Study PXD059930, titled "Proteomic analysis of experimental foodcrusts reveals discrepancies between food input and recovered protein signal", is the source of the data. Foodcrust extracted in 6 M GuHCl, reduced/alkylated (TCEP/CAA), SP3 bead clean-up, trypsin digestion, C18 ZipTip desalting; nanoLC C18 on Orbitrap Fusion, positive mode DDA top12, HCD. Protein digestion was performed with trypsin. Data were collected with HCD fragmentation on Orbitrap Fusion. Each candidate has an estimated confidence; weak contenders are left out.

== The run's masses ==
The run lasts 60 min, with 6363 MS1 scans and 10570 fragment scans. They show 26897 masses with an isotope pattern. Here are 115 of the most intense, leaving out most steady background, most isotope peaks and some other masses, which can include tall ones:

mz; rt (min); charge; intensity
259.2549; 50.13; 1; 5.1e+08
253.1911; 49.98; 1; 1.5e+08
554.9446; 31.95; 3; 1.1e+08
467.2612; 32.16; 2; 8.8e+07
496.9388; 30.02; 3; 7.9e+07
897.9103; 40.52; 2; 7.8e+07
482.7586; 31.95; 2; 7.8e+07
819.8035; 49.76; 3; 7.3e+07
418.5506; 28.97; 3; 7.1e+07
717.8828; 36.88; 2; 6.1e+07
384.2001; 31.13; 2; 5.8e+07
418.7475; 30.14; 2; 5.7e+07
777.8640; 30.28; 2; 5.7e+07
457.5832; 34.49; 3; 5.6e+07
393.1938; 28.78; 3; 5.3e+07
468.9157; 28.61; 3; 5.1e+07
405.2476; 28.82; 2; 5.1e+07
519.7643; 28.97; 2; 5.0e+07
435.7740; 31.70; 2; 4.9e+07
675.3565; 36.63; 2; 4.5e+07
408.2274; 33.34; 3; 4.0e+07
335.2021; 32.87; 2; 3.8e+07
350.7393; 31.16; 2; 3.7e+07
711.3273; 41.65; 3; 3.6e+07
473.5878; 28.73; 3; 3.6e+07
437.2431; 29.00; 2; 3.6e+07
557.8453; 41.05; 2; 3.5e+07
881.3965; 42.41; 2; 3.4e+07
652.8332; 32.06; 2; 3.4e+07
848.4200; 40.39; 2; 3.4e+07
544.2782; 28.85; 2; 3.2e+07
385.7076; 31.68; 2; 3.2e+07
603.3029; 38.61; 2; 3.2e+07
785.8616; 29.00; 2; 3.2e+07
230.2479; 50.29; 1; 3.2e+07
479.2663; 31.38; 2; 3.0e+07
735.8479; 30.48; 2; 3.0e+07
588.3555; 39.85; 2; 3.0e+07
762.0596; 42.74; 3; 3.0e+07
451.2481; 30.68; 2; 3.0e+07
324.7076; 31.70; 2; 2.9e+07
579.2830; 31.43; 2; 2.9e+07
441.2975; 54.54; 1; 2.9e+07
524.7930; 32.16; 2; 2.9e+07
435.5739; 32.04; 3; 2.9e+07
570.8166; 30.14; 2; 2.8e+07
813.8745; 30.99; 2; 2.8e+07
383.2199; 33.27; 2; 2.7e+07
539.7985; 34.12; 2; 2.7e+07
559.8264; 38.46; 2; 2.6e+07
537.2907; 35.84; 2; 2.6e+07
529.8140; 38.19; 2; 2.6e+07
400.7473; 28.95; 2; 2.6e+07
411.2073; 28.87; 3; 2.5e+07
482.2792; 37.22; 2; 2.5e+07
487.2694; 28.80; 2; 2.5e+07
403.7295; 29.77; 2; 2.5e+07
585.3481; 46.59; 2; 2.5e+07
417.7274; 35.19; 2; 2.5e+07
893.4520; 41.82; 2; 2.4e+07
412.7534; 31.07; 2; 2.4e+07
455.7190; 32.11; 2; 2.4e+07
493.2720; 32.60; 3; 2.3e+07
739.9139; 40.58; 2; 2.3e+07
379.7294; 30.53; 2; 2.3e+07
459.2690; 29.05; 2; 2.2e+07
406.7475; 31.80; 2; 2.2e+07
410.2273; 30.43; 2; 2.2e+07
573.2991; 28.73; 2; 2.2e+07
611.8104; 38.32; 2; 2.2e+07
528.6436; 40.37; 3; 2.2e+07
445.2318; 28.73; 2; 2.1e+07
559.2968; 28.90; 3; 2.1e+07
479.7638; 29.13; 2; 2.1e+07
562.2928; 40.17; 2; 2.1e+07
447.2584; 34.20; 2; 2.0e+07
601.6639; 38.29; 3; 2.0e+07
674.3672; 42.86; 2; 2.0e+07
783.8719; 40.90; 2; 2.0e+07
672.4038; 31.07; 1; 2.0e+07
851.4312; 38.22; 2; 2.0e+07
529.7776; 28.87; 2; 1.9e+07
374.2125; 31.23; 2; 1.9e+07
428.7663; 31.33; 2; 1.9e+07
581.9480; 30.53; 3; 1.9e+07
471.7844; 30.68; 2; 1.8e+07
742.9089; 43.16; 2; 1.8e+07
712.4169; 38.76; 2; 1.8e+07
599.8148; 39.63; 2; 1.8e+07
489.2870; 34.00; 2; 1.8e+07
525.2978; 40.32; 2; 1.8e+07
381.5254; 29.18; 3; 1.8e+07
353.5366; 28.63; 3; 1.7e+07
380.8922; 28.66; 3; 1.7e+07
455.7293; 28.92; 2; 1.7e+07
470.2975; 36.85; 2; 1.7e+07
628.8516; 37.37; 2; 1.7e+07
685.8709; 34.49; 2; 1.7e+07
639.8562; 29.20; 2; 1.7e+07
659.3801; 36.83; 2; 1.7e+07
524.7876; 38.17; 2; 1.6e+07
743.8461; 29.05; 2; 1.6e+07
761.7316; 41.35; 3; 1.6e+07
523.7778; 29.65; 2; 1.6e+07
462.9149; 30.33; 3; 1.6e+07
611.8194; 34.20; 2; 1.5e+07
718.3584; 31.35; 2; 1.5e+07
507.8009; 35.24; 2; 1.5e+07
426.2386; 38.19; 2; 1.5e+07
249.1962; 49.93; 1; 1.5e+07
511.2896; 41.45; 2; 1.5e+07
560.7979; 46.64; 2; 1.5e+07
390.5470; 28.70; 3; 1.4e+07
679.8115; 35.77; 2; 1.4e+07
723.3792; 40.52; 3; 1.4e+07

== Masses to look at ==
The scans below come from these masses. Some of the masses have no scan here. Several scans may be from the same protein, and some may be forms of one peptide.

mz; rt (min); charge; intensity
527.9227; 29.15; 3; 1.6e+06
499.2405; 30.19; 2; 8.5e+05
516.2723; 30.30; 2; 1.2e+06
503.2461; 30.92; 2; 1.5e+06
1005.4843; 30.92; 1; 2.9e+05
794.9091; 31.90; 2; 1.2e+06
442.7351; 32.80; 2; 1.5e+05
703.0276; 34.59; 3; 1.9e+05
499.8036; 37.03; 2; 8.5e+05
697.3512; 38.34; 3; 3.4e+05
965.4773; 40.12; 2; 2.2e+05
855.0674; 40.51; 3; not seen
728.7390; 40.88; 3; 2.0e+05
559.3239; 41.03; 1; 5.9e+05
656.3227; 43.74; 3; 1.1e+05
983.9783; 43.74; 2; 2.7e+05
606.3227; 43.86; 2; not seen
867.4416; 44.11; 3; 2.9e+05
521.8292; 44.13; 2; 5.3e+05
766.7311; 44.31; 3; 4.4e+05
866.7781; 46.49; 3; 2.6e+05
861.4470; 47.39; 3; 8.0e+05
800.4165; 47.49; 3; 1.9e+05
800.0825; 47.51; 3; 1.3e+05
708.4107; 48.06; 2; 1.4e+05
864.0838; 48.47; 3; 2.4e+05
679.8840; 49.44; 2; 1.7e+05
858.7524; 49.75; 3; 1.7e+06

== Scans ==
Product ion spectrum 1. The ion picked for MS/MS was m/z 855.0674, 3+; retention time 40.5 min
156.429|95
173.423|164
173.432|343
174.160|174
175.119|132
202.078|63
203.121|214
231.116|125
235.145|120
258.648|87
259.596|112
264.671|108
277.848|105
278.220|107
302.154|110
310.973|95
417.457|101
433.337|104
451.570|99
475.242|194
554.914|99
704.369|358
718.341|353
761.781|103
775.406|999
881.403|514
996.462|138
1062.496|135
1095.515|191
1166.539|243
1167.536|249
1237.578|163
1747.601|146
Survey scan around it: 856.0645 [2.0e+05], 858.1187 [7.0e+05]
Proposed sequence: no confident match

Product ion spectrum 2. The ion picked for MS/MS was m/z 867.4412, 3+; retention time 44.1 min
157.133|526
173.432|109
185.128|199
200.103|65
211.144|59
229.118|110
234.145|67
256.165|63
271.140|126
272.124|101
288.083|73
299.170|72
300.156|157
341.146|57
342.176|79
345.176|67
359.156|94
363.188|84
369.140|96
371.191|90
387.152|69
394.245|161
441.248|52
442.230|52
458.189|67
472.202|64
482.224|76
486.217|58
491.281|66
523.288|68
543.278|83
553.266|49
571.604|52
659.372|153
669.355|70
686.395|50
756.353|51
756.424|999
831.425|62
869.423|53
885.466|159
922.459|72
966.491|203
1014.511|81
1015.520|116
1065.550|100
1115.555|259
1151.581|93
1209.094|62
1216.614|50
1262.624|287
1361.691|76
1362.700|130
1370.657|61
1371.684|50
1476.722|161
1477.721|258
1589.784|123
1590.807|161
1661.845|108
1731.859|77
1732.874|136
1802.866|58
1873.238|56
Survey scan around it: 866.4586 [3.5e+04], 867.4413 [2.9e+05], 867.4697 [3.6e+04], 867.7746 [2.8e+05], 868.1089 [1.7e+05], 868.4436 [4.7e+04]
Proposed sequence: ALDN(+0.98)GVVAQAALDVFTEEPPAKESK
Assignment confidence: moderate, 75%
Close rivals: ALDNGVVAQ(+0.98)AALDVFTEEPPAKESK - very weak, 15%
Annotated peaks (best match): 157.13 is a2, 185.13 is b2, 200.10 is internal-AQ, 229.12 is internal-LD, 234.15 is y2, 256.17 is internal-GVV, 271.14 is internal-AQA, 272.12 is internal-N(+0.98)GV, 288.08 is internal-DN(+0.98)G, 299.17 is internal-VAQ, 300.16 is b3, 342.18 is internal-AQAA, 345.18 is y3-H2O, 363.19 is y3, 371.19 is internal-N(+0.98)GVV, 387.15 is internal-DN(+0.98)GV, 394.25 is internal-PPAK, 472.20 is b5, 491.28 is y4, 523.29 is internal-PPAKE, 553.27 is b6-H2O, 659.37 is y6, 756.42 is y7, 869.42 is b9, 885.47 is y8, 922.46 is b10-H2O, 1014.51 is y9, 1015.52 is y19++, 1115.56 is y10, 1262.62 is y11, 1361.69 is y12, 1476.72 is y13, 1477.72 is y13 isotope, 1589.78 is y14, 1731.86 is y16, 1732.87 is y16 isotope

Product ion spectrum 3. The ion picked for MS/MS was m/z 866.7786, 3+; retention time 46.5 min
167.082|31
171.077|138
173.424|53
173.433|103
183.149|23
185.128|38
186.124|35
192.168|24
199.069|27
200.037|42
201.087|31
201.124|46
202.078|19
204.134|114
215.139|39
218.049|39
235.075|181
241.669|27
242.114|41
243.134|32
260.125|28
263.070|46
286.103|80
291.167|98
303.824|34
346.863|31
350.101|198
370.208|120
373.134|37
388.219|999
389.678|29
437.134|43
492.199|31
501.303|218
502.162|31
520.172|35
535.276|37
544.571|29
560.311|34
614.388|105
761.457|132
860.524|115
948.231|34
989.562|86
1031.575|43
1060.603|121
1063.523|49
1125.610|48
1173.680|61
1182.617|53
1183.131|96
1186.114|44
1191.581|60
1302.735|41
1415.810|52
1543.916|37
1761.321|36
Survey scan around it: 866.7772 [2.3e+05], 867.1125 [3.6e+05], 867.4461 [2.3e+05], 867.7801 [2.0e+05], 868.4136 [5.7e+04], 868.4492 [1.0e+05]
Proposed sequence: SM(+15.99)DSTSLTSEKLELAEVFLLPSGK
Assignment confidence: very strong, 99%
Close rivals: none found
Annotated peaks: 171.08 is b2-CH4SO, 185.13 is internal-LA, 186.12 is y2-H2O, 201.09 is internal-AE, 201.12 is internal-SL, 204.13 is y2, 215.14 is internal-LT, 235.08 is b2, 242.11 is internal-PSG, 243.13 is internal-LE, 263.07 is internal-M(+15.99)D, 286.10 is b3-CH4SO, 291.17 is y3, 350.10 is b3, 370.21 is y4-H2O, 373.13 is b4-CH4SO, 388.22 is y4, 437.13 is b4, 501.30 is y5, 520.17 is b5-H2O, 614.39 is y6, 761.46 is y7, 860.52 is y8, 989.56 is y9, 1060.60 is y10, 1173.68 is y11, 1302.74 is y12, 1415.81 is y13, 1543.92 is y14

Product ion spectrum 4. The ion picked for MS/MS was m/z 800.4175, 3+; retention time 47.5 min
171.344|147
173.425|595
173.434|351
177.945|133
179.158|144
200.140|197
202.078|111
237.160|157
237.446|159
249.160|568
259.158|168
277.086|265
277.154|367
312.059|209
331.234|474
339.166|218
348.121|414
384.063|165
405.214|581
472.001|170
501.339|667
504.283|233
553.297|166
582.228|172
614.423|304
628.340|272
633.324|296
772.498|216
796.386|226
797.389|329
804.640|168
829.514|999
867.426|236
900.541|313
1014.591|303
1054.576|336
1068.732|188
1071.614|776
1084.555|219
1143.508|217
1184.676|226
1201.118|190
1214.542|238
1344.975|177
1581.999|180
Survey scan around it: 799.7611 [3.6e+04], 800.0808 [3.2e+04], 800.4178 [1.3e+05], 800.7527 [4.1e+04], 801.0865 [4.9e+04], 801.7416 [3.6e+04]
Proposed sequence: LYQVEYAM(+15.99)EAIGNAGSAIGILAK selected as M+1
Assignment confidence: very strong, 99%
Close rivals: none found
Annotated peaks: 200.14 is y2-H2O, 249.16 is a2, 277.09 is internal-M(+15.99)E, 277.15 is b2, 331.23 is y3, 348.12 is internal-AM(+15.99)E, 405.21 is b3, 501.34 is y5, 504.28 is b4, 614.42 is y6, 633.32 is b5, 772.50 is y8, 796.39 is b6, 797.39 is b6 isotope, 829.51 is y9, 867.43 is b7, 900.54 is y10, 1014.59 is y11, 1054.58 is y12-NH3, 1071.61 is y12, 1143.51 is b9, 1214.54 is b10

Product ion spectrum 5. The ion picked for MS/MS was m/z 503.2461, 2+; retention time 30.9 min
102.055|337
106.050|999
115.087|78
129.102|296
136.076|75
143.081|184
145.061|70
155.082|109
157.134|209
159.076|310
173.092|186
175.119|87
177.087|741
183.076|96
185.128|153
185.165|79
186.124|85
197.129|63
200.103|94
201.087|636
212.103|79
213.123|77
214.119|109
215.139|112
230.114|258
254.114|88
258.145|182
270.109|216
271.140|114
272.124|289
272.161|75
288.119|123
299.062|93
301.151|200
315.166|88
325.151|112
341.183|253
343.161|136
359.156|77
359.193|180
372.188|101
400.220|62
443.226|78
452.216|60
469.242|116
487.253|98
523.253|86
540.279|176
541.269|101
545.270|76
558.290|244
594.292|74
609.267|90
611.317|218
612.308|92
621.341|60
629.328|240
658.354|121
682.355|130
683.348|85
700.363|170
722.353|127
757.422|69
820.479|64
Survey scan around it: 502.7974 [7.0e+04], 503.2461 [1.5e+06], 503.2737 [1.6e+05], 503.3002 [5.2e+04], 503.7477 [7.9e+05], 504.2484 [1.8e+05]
Proposed sequence: SGLTQAAAEAS
Assignment confidence: very strong, 99%
Close rivals: none found
Annotated peaks: 102.06 is imm E, 106.05 is y1, 115.09 is internal-AA-CO, 143.08 is internal-AA, 145.06 is b2, 159.08 is y2-H2O, 173.09 is internal-AE-CO, 177.09 is y2, 183.08 is internal-AE-H2O, 197.13 is internal-LT-H2O, 200.10 is internal-QA, 201.09 is internal-AE, 212.10 is internal-TQ-H2O, 214.12 is internal-AAA, 215.14 is internal-LT, 230.11 is internal-TQ, 254.11 is internal-AAE-H2O, 258.15 is b3, 271.14 is internal-QAA, 272.12 is internal-AAE, 272.16 is internal-GLT, 288.12 is y3-H2O, 301.15 is internal-TQA, 341.18 is b4-H2O, 343.16 is internal-AAAE, 359.16 is y4-H2O, 359.19 is b4, 372.19 is internal-TQAA, 400.22 is internal-GLTQ, 469.24 is b5-H2O, 487.25 is b5, 540.28 is b6-H2O, 558.29 is b6, 611.32 is b7-H2O, 629.33 is b7, 682.36 is b8-H2O, 700.36 is b8

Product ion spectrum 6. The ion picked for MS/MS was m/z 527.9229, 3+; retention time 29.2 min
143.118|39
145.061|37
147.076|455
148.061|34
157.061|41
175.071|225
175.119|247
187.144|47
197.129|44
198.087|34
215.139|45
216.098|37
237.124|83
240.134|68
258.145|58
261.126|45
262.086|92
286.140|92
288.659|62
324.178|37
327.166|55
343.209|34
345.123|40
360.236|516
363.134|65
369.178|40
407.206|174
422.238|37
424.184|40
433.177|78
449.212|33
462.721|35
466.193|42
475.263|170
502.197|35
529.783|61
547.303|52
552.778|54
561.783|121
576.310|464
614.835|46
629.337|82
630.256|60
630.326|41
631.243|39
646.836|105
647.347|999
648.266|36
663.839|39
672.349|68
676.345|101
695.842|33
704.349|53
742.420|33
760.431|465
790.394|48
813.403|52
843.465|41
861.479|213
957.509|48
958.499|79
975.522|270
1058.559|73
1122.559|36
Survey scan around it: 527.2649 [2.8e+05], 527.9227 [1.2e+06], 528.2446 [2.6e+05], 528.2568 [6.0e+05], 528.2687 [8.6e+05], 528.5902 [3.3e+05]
Proposed sequence: unknown

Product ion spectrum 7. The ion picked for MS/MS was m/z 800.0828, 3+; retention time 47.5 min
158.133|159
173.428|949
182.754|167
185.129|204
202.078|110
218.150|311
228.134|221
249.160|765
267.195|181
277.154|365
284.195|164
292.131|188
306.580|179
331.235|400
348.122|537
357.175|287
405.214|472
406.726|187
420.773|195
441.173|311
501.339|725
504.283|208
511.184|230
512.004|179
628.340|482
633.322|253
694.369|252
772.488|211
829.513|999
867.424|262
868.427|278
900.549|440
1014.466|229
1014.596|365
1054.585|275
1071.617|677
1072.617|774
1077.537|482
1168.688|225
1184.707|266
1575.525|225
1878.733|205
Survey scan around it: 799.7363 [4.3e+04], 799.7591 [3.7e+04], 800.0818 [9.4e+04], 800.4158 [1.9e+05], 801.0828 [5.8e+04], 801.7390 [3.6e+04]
Proposed sequence: LYQVEYAM(+15.99)EAIGNAGSAIGILAK
Assignment confidence: very strong, 99%
Close rivals: none found
Annotated peaks: 185.13 is internal-AI, 218.15 is y2, 228.13 is internal-QV, 249.16 is a2, 277.15 is b2, 284.20 is internal-IGI, 292.13 is internal-YQ, 331.24 is y3, 348.12 is internal-AM(+15.99)E, 357.18 is internal-QVE, 405.21 is b3, 501.34 is y5, 504.28 is b4, 511.18 is internal-EYAM(+15.99), 633.32 is b5, 772.49 is y8, 829.51 is y9, 867.42 is b7, 868.43 is b7 isotope, 900.55 is y10, 1014.47 is b8, 1014.60 is y11, 1054.59 is y12-NH3, 1071.62 is y12, 1072.62 is y12 isotope, 1184.71 is y13

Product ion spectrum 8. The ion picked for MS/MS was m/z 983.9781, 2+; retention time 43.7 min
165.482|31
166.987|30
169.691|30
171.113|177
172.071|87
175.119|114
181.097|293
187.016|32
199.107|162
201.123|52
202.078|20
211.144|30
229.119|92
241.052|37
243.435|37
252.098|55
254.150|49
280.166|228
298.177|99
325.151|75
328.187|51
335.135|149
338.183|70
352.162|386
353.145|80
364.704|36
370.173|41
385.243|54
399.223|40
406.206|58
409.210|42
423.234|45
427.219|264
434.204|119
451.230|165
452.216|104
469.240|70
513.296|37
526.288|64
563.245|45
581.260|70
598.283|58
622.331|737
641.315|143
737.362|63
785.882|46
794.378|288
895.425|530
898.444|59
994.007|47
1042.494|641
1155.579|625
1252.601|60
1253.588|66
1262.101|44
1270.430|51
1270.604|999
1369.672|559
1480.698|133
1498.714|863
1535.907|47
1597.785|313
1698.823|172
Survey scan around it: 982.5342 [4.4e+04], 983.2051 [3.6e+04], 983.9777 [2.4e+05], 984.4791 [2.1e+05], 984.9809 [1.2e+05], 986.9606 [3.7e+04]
Proposed sequence: GNPTVEVDLFTGDGNLYR
Assignment confidence: very strong, 99%
Close rivals: none found
Annotated peaks: 171.11 is internal-PT-CO, 172.07 is b2, 175.12 is y1, 181.10 is internal-PT-H2O, 199.11 is internal-PT, 201.12 is internal-TV, 229.12 is internal-VE, 252.10 is b3-NH3, 280.17 is internal-PTV-H2O, 298.18 is internal-PTV, 328.19 is internal-VEV, 338.18 is y2, 352.16 is b4-H2O, 353.15 is b4-NH3, 370.17 is b4, 427.22 is internal-PTVE, 451.23 is b5-H2O, 452.22 is b5-NH3, 469.24 is b5, 526.29 is internal-PTVEV, 581.26 is b6-NH3, 598.28 is b6, 622.33 is y5, 641.32 is internal-PTVEVD, 737.36 is y6, 794.38 is y7, 895.43 is y8, 898.44 is y16++, 1042.49 is y9, 1155.58 is y10, 1252.60 is y11-H2O, 1253.59 is y11-NH3, 1270.60 is y11, 1369.67 is y12, 1480.70 is y13-H2O, 1498.71 is y13, 1597.79 is y14, 1698.82 is y15

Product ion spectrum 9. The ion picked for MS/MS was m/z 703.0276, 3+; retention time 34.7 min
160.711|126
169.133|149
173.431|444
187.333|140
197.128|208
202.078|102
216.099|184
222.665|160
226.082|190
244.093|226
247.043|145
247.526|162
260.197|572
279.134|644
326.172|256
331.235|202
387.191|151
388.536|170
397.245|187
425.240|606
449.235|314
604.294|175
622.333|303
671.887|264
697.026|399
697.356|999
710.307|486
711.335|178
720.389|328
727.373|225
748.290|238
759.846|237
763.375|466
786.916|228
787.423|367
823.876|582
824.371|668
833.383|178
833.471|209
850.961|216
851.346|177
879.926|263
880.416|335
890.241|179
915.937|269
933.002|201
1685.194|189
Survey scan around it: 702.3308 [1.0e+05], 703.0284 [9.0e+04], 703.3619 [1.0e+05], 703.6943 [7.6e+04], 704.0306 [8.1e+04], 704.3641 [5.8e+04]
Proposed sequence: QDYKDDISREDAVQLALK
Assignment confidence: strong, 90%
Close rivals: none found
Annotated peaks: 216.10 is a2, 222.67 is y4++, 226.08 is b2-H2O, 244.09 is b2, 260.20 is y2, 331.24 is y3, 671.89 is y12++, 697.03 is precursor-H2O+++, 697.36 is precursor-NH3+++, 710.31 is b12-NH3++, 720.39 is y13-H2O++, 759.85 is b13-NH3++, 786.92 is y14++, 787.42 is y14++ isotope, 823.88 is b14-NH3++, 824.37 is b14-NH3++ isotope, 850.96 is y15++, 879.93 is b15-H2O++, 880.42 is b15-NH3++, 915.94 is b16-NH3++

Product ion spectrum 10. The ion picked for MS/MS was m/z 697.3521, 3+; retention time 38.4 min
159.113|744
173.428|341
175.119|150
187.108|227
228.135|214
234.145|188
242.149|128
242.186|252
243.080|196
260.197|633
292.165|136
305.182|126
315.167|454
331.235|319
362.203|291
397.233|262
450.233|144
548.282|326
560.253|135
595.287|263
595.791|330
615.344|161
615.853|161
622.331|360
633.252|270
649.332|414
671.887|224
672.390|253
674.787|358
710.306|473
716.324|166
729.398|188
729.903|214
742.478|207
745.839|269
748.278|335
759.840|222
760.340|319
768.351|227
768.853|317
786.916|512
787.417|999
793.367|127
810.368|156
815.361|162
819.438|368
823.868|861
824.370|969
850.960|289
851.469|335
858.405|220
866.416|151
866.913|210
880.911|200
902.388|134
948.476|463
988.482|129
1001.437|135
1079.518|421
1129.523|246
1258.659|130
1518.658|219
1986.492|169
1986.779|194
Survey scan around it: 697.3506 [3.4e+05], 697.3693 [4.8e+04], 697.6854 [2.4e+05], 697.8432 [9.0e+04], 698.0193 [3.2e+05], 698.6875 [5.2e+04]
Against scan 9, this peptide measures about 17.03 Da lighter. Recurring here: that scan's y2, y3, y12++, y14++ and y15++.
Proposed sequence: (-17.03)-QDYKDDISREDAVQLALK
Assignment confidence: very strong, 99%
Close rivals: none found
Annotated peaks: 242.19 is y2-H2O, 260.20 is y2, 331.24 is y3, 615.34 is y11++, 633.25 is b5, 671.89 is y12++, 672.39 is y12++ isotope, 674.79 is b11++, 710.31 is b12++, 729.40 is y13++, 729.90 is y13++ isotope, 742.48 is y7, 748.28 is b6, 759.84 is b13++, 760.34 is b13++ isotope, 786.92 is y14++, 815.36 is b14-NH3++, 823.87 is b14++, 824.37 is b14++ isotope, 850.96 is y15++, 851.47 is y15++ isotope, 1518.66 is b13

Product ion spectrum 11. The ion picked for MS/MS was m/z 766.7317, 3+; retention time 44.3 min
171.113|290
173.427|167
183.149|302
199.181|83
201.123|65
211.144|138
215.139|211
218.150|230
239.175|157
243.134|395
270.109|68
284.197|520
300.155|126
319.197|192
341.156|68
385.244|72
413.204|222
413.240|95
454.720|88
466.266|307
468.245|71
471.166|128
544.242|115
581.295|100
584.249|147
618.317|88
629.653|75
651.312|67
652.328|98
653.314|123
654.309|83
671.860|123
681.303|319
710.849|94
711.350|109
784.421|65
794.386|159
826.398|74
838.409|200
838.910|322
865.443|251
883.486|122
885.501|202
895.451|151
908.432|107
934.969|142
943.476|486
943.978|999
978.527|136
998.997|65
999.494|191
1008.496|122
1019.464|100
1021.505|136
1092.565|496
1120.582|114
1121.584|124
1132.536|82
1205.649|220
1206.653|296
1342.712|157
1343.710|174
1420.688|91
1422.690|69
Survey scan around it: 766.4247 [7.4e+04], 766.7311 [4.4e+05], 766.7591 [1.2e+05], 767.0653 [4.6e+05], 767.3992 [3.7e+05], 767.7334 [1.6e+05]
Proposed sequence: GIIEPISDMHINLVNADFTAK
Assignment confidence: very strong, 99%
Close rivals: none found
Annotated peaks: 171.11 is b2, 201.12 is y2-NH3, 218.15 is y2, 284.20 is b3, 319.20 is y3, 385.24 is a4, 413.20 is internal-PISD, 413.24 is b4, 466.27 is y4, 471.17 is internal-SDMH, 544.24 is internal-PISDM, 581.30 is y5, 652.33 is y6, 671.86 is y12++, 681.30 is internal-PISDMH, 838.41 is y15++, 838.91 is y15++ isotope, 865.44 is y8, 934.97 is y17-NH3++, 943.48 is y17++, 943.98 is y17++ isotope, 978.53 is y9, 999.00 is y18-H2O++, 999.49 is y18-NH3++, 1092.57 is y10, 1205.65 is y11, 1206.65 is y11 isotope, 1342.71 is y12, 1343.71 is y12 isotope

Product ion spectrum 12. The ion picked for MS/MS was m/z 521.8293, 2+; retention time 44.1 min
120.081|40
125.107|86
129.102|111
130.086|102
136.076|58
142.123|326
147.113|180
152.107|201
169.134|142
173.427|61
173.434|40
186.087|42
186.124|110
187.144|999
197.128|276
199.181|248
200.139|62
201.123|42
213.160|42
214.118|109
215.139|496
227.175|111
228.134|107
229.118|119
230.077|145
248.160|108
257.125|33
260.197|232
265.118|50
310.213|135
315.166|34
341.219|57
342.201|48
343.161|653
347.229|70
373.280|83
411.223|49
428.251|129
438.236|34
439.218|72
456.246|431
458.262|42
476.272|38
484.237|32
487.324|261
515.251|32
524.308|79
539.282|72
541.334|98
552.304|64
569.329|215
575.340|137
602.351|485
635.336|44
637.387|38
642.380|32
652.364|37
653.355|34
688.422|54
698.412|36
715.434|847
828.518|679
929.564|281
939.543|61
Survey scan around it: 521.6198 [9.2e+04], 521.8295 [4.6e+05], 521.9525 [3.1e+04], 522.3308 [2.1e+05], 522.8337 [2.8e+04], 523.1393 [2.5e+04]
Proposed sequence: LTIIDNLLK
Assignment confidence: very strong, 99%
Close rivals: none found
Annotated peaks: 129.10 is y1-H2O, 130.09 is y1-NH3, 147.11 is y1, 187.14 is a2, 197.13 is b2-H2O, 199.18 is internal-II-CO, 200.14 is internal-NL-CO, 201.12 is internal-ID-CO, 215.14 is b2, 227.18 is internal-II, 228.13 is internal-NL, 229.12 is internal-ID, 230.08 is internal-DN, 260.20 is y2, 310.21 is b3-H2O, 341.22 is internal-NLL, 342.20 is internal-IID, 343.16 is internal-IDN, 373.28 is y3, 456.25 is internal-IIDN, 487.32 is y4, 602.35 is y5, 652.36 is b6-H2O, 653.36 is b6-NH3, 698.41 is y6-NH3, 715.43 is y6, 828.52 is y7, 929.56 is y8

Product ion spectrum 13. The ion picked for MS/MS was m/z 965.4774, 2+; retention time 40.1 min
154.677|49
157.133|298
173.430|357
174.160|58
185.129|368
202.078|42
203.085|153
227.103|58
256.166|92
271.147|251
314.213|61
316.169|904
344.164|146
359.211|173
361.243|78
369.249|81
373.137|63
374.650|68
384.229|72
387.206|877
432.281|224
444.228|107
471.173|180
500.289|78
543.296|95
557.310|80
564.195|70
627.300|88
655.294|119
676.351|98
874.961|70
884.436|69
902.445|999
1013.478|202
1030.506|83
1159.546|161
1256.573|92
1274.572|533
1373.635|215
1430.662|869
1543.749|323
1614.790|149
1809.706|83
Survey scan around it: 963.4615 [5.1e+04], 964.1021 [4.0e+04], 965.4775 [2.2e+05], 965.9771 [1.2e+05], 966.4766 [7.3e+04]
Proposed sequence: AIMAIGVDEQPEEDALTK
Assignment confidence: very strong, 99%
Close rivals: none found
Annotated peaks: 157.13 is a2, 185.13 is b2, 203.09 is internal-MA, 227.10 is internal-PE, 316.17 is b3, 359.21 is a4, 361.24 is y3, 373.14 is internal-DEQ, 387.21 is b4, 432.28 is y4, 471.17 is internal-PEED, 500.29 is b5, 557.31 is b6, 655.29 is internal-PEEDAL, 676.35 is y6, 884.44 is y8-H2O, 902.45 is y8, 1013.48 is y9-NH3, 1030.51 is y9, 1159.55 is y10, 1256.57 is y11-H2O, 1274.57 is y11, 1373.64 is y12, 1430.66 is y13, 1543.75 is y14, 1614.79 is y15

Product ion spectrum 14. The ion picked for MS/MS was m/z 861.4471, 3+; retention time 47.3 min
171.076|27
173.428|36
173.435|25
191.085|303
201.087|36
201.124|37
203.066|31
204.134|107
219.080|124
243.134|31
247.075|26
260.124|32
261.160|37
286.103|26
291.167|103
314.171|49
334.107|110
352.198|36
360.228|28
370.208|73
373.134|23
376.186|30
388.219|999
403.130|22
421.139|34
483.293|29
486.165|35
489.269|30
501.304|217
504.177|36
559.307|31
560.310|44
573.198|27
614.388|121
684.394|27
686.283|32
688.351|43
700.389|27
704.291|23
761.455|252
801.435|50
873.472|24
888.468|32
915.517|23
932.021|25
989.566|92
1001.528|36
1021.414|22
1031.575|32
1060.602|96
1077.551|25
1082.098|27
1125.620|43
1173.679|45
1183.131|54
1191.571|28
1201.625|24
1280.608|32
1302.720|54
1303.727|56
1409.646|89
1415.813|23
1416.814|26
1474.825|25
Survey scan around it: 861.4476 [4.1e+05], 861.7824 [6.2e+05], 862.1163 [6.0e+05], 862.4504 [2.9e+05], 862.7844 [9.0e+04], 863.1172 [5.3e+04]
Against scan 3, the neutral mass is about 15.99 Da lighter. Shared peaks include that scan's y5, y6, y7, y9, y10, y11, y12 and y13. Shifted by that mass: that scan's b2 to 219.08, b3 to 334.11, b4 to 421.14.
Proposed sequence: SMDSTSLTSEKLELAEVFLLPSGK
Assignment confidence: very strong, 99%
Close rivals: none found
Annotated peaks: 191.09 is a2, 201.09 is internal-AE, 201.12 is internal-SL, 203.07 is internal-DS, 204.13 is y2, 219.08 is b2, 243.13 is internal-LE, 247.08 is internal-MD, 261.16 is internal-FL, 291.17 is y3, 314.17 is internal-ELA, 334.11 is b3, 360.23 is internal-VFL, 370.21 is y4-H2O, 376.19 is internal-EVF, 388.22 is y4, 403.13 is b4-H2O, 421.14 is b4, 483.29 is y5-H2O, 489.27 is internal-EVFL, 501.30 is y5, 504.18 is b5-H2O, 614.39 is y6, 704.29 is b7-H2O, 761.46 is y7, 989.57 is y9, 1021.41 is b10-H2O, 1060.60 is y10, 1173.68 is y11, 1280.61 is b12, 1302.72 is y12, 1303.73 is y12 isotope, 1409.65 is b13, 1415.81 is y13, 1416.81 is y13 isotope

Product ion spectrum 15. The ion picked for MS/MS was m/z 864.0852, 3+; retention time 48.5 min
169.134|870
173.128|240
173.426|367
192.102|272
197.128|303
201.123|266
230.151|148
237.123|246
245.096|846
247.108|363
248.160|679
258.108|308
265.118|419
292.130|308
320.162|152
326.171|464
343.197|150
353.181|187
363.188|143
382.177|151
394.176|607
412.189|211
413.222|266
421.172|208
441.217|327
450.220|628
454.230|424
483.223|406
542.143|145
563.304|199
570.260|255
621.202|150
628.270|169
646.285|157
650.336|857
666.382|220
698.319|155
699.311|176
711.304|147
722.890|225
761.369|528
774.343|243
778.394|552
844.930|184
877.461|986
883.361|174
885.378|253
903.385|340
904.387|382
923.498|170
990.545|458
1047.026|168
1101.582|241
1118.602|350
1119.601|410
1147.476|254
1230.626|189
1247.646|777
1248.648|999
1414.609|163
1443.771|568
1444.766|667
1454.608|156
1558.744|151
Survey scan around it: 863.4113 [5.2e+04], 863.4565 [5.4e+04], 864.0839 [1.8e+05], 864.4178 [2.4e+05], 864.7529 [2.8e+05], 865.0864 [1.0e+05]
Proposed sequence: YTFAYQEPM(+15.99)PVEQLVQSLSDTK
Assignment confidence: very strong, 99%
Close rivals: none found
Annotated peaks: 169.13 is internal-PV-CO, 173.13 is internal-SL-CO, 197.13 is internal-PV, 201.12 is internal-SL, 230.15 is y2-H2O, 237.12 is a2, 245.10 is internal-PM(+15.99), 247.11 is b2-H2O, 248.16 is y2, 258.11 is internal-QE, 265.12 is b2, 292.13 is internal-YQ, 320.16 is internal-TFA, 326.17 is internal-PVE, 363.19 is y3, 382.18 is internal-FAY, 394.18 is b3-H2O, 412.19 is b3, 421.17 is internal-YQE, 441.22 is internal-PM(+15.99)PV, 450.22 is y4, 454.23 is internal-PVEQ, 483.22 is b4, 563.30 is y5, 570.26 is internal-PM(+15.99)PVE, 628.27 is b5-H2O, 646.29 is b5, 650.34 is y6, 666.38 is internal-PVEQLV, 698.32 is internal-PM(+15.99)PVEQ, 761.37 is y7-NH3, 774.34 is b6, 778.39 is y7, 877.46 is y8, 885.38 is b7-H2O, 903.39 is b7, 904.39 is b7 isotope, 990.55 is y9, 1101.58 is y10-NH3, 1118.60 is y10, 1119.60 is y10 isotope, 1147.48 is b9, 1230.63 is y11-NH3, 1247.65 is y11, 1248.65 is y11 isotope, 1443.77 is y13, 1444.77 is y13 isotope

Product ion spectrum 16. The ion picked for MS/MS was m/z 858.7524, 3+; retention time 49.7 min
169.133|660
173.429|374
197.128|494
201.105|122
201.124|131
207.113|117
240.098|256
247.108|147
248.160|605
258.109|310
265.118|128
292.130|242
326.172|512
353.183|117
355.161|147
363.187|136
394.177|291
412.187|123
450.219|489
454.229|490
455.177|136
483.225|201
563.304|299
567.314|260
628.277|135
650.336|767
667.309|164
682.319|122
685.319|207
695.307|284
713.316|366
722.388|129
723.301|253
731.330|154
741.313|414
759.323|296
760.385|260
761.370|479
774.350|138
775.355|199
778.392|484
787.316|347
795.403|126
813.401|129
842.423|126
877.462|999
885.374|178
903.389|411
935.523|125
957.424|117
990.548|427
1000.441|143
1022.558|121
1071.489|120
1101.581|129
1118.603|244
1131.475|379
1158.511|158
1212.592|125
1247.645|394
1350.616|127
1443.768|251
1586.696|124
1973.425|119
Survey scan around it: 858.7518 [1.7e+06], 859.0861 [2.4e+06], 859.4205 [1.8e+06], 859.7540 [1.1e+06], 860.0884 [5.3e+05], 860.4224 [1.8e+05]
Against scan 15, the neutral mass is about 16.00 Da lighter. Shared peaks include that scan's y5, y6, y7, y8, y9, y10, y11 and y13. Shifted by that mass: that scan's b9 to 1131.48.
Proposed sequence: YTFAYQEPMPVEQLVQSLSDTK
Assignment confidence: very strong, 99%
Close rivals: none found
Annotated peaks: 169.13 is internal-PV-CO, 197.13 is internal-PV, 201.12 is internal-SL, 240.10 is internal-QE-H2O, 247.11 is b2-H2O, 248.16 is y2, 258.11 is internal-QE, 265.12 is b2, 292.13 is internal-YQ, 326.17 is internal-PVE, 355.16 is internal-QEP, 363.19 is y3, 394.18 is b3-H2O, 412.19 is b3, 450.22 is y4, 454.23 is internal-PVEQ, 483.23 is b4, 563.30 is y5, 567.31 is internal-PVEQL, 628.28 is b5-H2O, 650.34 is y6, 682.32 is internal-PMPVEQ, 722.39 is y13++, 760.39 is y7-H2O, 761.37 is y7-NH3, 774.35 is b6, 778.39 is y7, 877.46 is y8, 885.37 is b7-H2O, 903.39 is b7, 990.55 is y9, 1000.44 is b8, 1101.58 is y10-NH3, 1118.60 is y10, 1131.48 is b9, 1247.65 is y11, 1443.77 is y13

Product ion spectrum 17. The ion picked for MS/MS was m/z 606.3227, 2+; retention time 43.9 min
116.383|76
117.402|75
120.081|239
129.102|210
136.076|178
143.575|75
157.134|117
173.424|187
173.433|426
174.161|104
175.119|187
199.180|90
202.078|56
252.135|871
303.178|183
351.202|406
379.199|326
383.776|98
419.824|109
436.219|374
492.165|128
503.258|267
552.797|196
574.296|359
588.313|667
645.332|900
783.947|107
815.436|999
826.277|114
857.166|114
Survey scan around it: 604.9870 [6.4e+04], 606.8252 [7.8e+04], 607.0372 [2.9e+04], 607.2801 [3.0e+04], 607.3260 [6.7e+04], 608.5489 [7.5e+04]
Proposed sequence: unknown

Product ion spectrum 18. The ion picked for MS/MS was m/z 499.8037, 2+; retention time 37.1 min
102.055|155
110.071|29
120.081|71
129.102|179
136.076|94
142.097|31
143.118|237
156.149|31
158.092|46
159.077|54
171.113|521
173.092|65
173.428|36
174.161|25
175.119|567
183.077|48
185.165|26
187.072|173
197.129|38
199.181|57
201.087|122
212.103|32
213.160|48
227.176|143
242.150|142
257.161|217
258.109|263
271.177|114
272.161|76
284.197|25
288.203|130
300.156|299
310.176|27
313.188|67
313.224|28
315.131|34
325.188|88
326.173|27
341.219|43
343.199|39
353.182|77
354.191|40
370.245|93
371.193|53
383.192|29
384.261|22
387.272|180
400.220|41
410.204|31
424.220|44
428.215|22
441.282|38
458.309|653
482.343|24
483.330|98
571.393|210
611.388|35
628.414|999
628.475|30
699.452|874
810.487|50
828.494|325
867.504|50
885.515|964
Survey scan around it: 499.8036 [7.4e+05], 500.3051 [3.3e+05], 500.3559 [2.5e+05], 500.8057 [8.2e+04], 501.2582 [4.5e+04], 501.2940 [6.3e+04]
Proposed sequence: LGEAGLAVLR
Assignment confidence: very strong, 99%
Close rivals: none found
Annotated peaks: 102.06 is imm E, 143.12 is a2, 158.09 is y1-NH3, 159.08 is internal-GE-CO, 171.11 is b2, 173.09 is internal-EA-CO, 175.12 is y1, 183.08 is internal-EA-H2O, 185.17 is internal-VL-CO, 187.07 is internal-GE, 201.09 is internal-EA, 213.16 is internal-VL, 242.15 is internal-AGL, 258.11 is internal-GEA, 271.18 is y2-NH3, 272.16 is a3, 284.20 is internal-LAV, 288.20 is y2, 300.16 is b3, 313.19 is internal-AGLA, 315.13 is internal-GEAG, 341.22 is internal-GLAV, 343.20 is a4, 353.18 is b4-H2O, 370.25 is y3-NH3, 371.19 is b4, 387.27 is y3, 400.22 is a5, 410.20 is b5-H2O, 428.22 is b5, 441.28 is y4-NH3, 458.31 is y4, 571.39 is y5, 611.39 is y6-NH3, 628.41 is y6, 699.45 is y7, 810.49 is y8-H2O, 828.49 is y8, 867.50 is y9-H2O, 885.52 is y9

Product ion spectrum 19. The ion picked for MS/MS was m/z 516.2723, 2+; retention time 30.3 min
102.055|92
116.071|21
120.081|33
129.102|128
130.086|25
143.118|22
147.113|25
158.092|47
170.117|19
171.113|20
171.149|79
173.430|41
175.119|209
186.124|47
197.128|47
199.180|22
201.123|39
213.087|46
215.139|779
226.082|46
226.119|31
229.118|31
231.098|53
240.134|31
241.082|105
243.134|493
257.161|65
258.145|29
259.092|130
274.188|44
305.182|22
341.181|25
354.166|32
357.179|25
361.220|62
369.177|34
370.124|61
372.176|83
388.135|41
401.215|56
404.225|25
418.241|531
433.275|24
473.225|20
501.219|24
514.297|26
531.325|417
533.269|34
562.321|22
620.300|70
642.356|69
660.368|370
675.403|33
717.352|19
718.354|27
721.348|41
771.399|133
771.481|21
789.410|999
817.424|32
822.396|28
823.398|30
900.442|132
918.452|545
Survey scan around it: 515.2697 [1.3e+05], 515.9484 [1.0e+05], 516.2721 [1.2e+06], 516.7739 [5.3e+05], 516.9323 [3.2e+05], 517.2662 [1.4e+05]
Proposed sequence: IEEELGSVR
Assignment confidence: very strong, 99%
Close rivals: none found
Annotated peaks: 102.06 is imm E, 143.12 is internal-LG-CO, 158.09 is y1-NH3, 171.11 is internal-LG, 175.12 is y1, 215.14 is a2, 231.10 is internal-EE-CO, 240.13 is internal-LGS-H2O, 241.08 is internal-EE-H2O, 243.13 is b2, 257.16 is y2-NH3, 258.15 is internal-LGS, 259.09 is internal-EE, 274.19 is y2, 354.17 is b3-H2O, 361.22 is y3, 370.12 is internal-EEE-H2O, 372.18 is b3, 388.14 is internal-EEE, 401.22 is y4-NH3, 418.24 is y4, 473.23 is a4, 501.22 is b4, 514.30 is y5-NH3, 531.33 is y5, 642.36 is y6-H2O, 660.37 is y6, 771.40 is y7-H2O, 789.41 is y7, 900.44 is y8-H2O, 918.45 is y8

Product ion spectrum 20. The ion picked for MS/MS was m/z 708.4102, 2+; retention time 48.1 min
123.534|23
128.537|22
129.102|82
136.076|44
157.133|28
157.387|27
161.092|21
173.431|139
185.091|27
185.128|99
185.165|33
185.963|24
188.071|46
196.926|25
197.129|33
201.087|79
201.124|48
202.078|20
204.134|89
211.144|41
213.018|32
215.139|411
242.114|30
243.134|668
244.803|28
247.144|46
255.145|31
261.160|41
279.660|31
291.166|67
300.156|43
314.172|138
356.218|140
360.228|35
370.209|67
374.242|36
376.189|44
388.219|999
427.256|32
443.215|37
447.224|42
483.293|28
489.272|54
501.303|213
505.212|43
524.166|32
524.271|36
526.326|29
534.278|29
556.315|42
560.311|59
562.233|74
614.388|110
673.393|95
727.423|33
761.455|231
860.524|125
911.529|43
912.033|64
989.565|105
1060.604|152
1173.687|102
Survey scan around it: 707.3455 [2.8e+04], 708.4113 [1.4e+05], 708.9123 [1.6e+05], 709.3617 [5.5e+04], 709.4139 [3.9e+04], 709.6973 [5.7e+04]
Compared with scan 14, the neutral mass is about 1166.51 Da lighter. The peaks in common include that scan's y3, y4, y5, y6, y7, y9, y10 and y11. Moved by the same mass: that scan's b13 to 243.13 (b2 here).
Proposed sequence: LELAEVFLLPSGK
Assignment confidence: very strong, 99%
Close rivals: none found
Annotated peaks: 129.10 is y1-H2O, 157.13 is internal-LA-CO, 185.09 is internal-PS, 185.13 is internal-LA, 201.09 is internal-AE, 204.13 is y2, 211.14 is internal-LP, 215.14 is a2, 242.11 is internal-PSG, 243.13 is b2, 247.14 is internal-VF, 261.16 is internal-FL, 291.17 is y3, 300.16 is internal-AEV, 314.17 is internal-ELA, 356.22 is b3, 360.23 is internal-VFL, 370.21 is y4-H2O, 374.24 is internal-FLL, 376.19 is internal-EVF, 388.22 is y4, 427.26 is b4, 443.22 is internal-ELAE, 447.22 is internal-AEVF, 483.29 is y5-H2O, 489.27 is internal-EVFL, 501.30 is y5, 614.39 is y6, 761.46 is y7, 860.52 is y8, 989.57 is y9, 1060.60 is y10, 1173.69 is y11

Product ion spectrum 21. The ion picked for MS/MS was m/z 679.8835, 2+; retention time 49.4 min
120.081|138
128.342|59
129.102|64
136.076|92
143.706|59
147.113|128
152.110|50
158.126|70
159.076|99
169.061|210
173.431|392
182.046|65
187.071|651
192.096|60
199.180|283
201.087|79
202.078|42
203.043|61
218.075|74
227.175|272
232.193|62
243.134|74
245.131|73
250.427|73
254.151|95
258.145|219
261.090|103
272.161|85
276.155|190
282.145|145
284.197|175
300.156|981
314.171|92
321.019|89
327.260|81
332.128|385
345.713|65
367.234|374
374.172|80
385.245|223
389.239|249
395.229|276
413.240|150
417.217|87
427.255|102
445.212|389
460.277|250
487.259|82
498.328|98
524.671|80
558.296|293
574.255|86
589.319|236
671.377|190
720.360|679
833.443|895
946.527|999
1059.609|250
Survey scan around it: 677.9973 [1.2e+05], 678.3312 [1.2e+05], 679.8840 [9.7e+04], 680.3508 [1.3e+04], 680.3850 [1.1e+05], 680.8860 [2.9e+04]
Proposed sequence: EGLILLMEAIEK
Assignment confidence: very strong, 99%
Close rivals: none found
Annotated peaks: 129.10 is y1-H2O, 147.11 is y1, 159.08 is a2, 169.06 is b2-H2O, 187.07 is b2, 199.18 is internal-LI-CO, 201.09 is internal-EA, 227.18 is internal-LI, 243.13 is internal-IE, 245.13 is internal-LM, 258.15 is y2-H2O, 261.09 is internal-ME, 272.16 is a3, 276.16 is y2, 282.15 is b3-H2O, 284.20 is internal-GLI, 300.16 is b3, 314.17 is internal-EAI, 332.13 is internal-MEA, 374.17 is internal-LME, 385.25 is a4, 389.24 is y3, 395.23 is b4-H2O, 413.24 is b4, 445.21 is internal-LMEA, 460.28 is y4, 487.26 is internal-LLME, 589.32 is y5, 720.36 is y6, 833.44 is y7, 946.53 is y8, 1059.61 is y9

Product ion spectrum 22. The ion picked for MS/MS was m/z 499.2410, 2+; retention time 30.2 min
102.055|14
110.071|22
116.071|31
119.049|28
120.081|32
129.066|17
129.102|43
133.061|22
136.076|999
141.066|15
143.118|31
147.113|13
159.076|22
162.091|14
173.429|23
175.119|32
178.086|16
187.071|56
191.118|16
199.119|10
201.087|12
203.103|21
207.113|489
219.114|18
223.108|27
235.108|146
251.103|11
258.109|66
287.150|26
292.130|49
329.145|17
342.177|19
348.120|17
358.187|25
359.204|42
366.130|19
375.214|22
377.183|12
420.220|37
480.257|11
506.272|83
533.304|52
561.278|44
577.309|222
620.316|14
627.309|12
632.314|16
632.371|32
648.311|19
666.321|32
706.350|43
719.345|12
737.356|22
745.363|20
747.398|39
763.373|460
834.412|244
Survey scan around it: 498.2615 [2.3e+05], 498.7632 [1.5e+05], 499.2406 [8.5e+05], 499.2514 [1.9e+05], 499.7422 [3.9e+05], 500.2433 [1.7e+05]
Proposed sequence: YAGEAFRSP
Assignment confidence: very strong, 99%
Close rivals: none found
Annotated peaks: 102.06 is imm E, 116.07 is y1, 120.08 is imm F, 129.07 is internal-AG, 136.08 is imm Y, 159.08 is internal-GE-CO, 187.07 is internal-GE, 191.12 is internal-AF-CO, 201.09 is internal-EA, 203.10 is y2, 207.11 is a2, 219.11 is internal-AF, 235.11 is b2, 258.11 is internal-AGE, 292.13 is b3, 329.15 is internal-AGEA, 342.18 is y3-NH3, 359.20 is y3, 375.21 is internal-AFR, 506.27 is y4, 577.31 is y5, 706.35 is y6, 745.36 is y7-H2O, 763.37 is y7, 834.41 is y8

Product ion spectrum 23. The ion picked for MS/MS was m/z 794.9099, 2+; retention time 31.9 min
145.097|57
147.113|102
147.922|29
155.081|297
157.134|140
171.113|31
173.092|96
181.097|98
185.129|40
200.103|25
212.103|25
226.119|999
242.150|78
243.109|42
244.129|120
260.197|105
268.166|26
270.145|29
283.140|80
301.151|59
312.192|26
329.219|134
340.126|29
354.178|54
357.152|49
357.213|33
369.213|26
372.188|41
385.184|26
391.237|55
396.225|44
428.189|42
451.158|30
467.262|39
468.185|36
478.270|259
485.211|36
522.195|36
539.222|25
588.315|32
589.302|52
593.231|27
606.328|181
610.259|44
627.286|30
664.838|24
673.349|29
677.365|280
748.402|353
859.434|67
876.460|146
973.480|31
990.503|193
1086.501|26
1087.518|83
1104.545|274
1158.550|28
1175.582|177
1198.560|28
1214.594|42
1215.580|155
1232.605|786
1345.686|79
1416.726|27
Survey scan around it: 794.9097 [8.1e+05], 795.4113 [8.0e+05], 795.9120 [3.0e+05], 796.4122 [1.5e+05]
Proposed sequence: ATAIGANNQAAQSMLK
Assignment confidence: very strong, 99%
Close rivals: none found
Annotated peaks: 145.10 is a2, 147.11 is y1, 155.08 is b2-H2O, 157.13 is internal-AI-CO, 171.11 is internal-IG, 173.09 is b2, 185.13 is internal-AI, 200.10 is internal-QA, 226.12 is b3-H2O, 242.15 is internal-AIG, 243.11 is internal-NQ, 244.13 is b3, 260.20 is y2, 329.22 is a4, 357.15 is internal-NNQ, 357.21 is b4, 385.18 is internal-NQAA, 391.24 is y3, 396.23 is b5-H2O, 428.19 is internal-ANNQ, 467.26 is b6-H2O, 478.27 is y4, 588.32 is y5-H2O, 589.30 is y5-NH3, 606.33 is y5, 664.84 is y13-NH3++, 673.35 is y13++, 677.37 is y6, 748.40 is y7, 859.43 is y8-NH3, 876.46 is y8, 973.48 is y9-NH3, 990.50 is y9, 1087.52 is y10-NH3, 1104.55 is y10, 1158.55 is y11-NH3, 1175.58 is y11, 1214.59 is y12-H2O, 1215.58 is y12-NH3, 1232.61 is y12, 1345.69 is y13, 1416.73 is y14

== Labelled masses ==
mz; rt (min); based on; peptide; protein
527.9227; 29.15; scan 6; no label; -
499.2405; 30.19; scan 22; YAGEAFRSP; phosphopyruvate hydratase (A0A0J8CFG6)
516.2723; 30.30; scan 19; IEEELGSVR; phosphopyruvate hydratase (A0A0J8CFG6)
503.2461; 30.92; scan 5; SGLTQAAAEAS; PAC1
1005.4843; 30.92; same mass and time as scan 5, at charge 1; SGLTQAAAEAS; PAC1
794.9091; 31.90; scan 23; ATAIGANNQAAQSMLK; PAC1
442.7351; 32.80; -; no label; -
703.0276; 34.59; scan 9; QDYKDDISREDAVQLALK; PAC1
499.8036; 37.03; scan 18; LGEAGLAVLR; BvPGDHa
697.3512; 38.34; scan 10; (-17.03)-QDYKDDISREDAVQLALK; PAC1
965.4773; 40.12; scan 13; AIMAIGVDEQPEEDALTK; BvPGDHa
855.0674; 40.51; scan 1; no label; -
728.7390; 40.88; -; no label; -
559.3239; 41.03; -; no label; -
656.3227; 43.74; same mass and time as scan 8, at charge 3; GNPTVEVDLFTGDGNLYR; phosphopyruvate hydratase (A0A0J8CFG6)
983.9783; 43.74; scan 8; GNPTVEVDLFTGDGNLYR; phosphopyruvate hydratase (A0A0J8CFG6)
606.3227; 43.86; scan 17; no label; -
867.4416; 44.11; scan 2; ALDN(+0.98)GVVAQAALDVFTEEPPAKESK (site uncertain); BvPGDHa
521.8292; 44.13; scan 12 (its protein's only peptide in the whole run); LTIIDNLLK; ACT domain-containing protein ACR (A0A0J8B2V2) (rests on one peptide)
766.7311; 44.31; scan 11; GIIEPISDMHINLVNADFTAK; BvPGDHa
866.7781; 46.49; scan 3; SM(+15.99)DSTSLTSEKLELAEVFLLPSGK; PAC1
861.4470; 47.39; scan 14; SMDSTSLTSEKLELAEVFLLPSGK; PAC1
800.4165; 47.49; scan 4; LYQVEYAM(+15.99)EAIGNAGSAIGILAK selected as M+1; PAC1
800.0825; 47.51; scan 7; LYQVEYAM(+15.99)EAIGNAGSAIGILAK; PAC1
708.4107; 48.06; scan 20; LELAEVFLLPSGK; PAC1
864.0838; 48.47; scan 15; YTFAYQEPM(+15.99)PVEQLVQSLSDTK; PAC1
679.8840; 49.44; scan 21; EGLILLMEAIEK; phosphopyruvate hydratase (A0A0J8CFG6)
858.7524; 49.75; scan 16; YTFAYQEPMPVEQLVQSLSDTK; PAC1

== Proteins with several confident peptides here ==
- Scans 2, 11, 13 and 18: 4 peptides of D-3-phosphoglycerate dehydrogenase (BvPGDHa, A0A1Z4EAX3). These scans cover residues 89-98, 322-346, 456-476 and 590-607 of its 622 residues.
- Scans 3, 4, 5, 7, 9, 10, 14, 15, 16, 20 and 23: 7 peptides of Proteasome subunit alpha type (PAC1, I6U5E4). These scans cover residues 18-40, 97-118, 161-194, 199-222 and 240-250 of its 250 residues.
- Scans 8, 19, 21 and 22: 4 peptides of phosphopyruvate hydratase (BVRB_5g113760, A0A0J8CFG6). These scans cover residues 65-82, 270-281 and 463-480 of its 480 residues.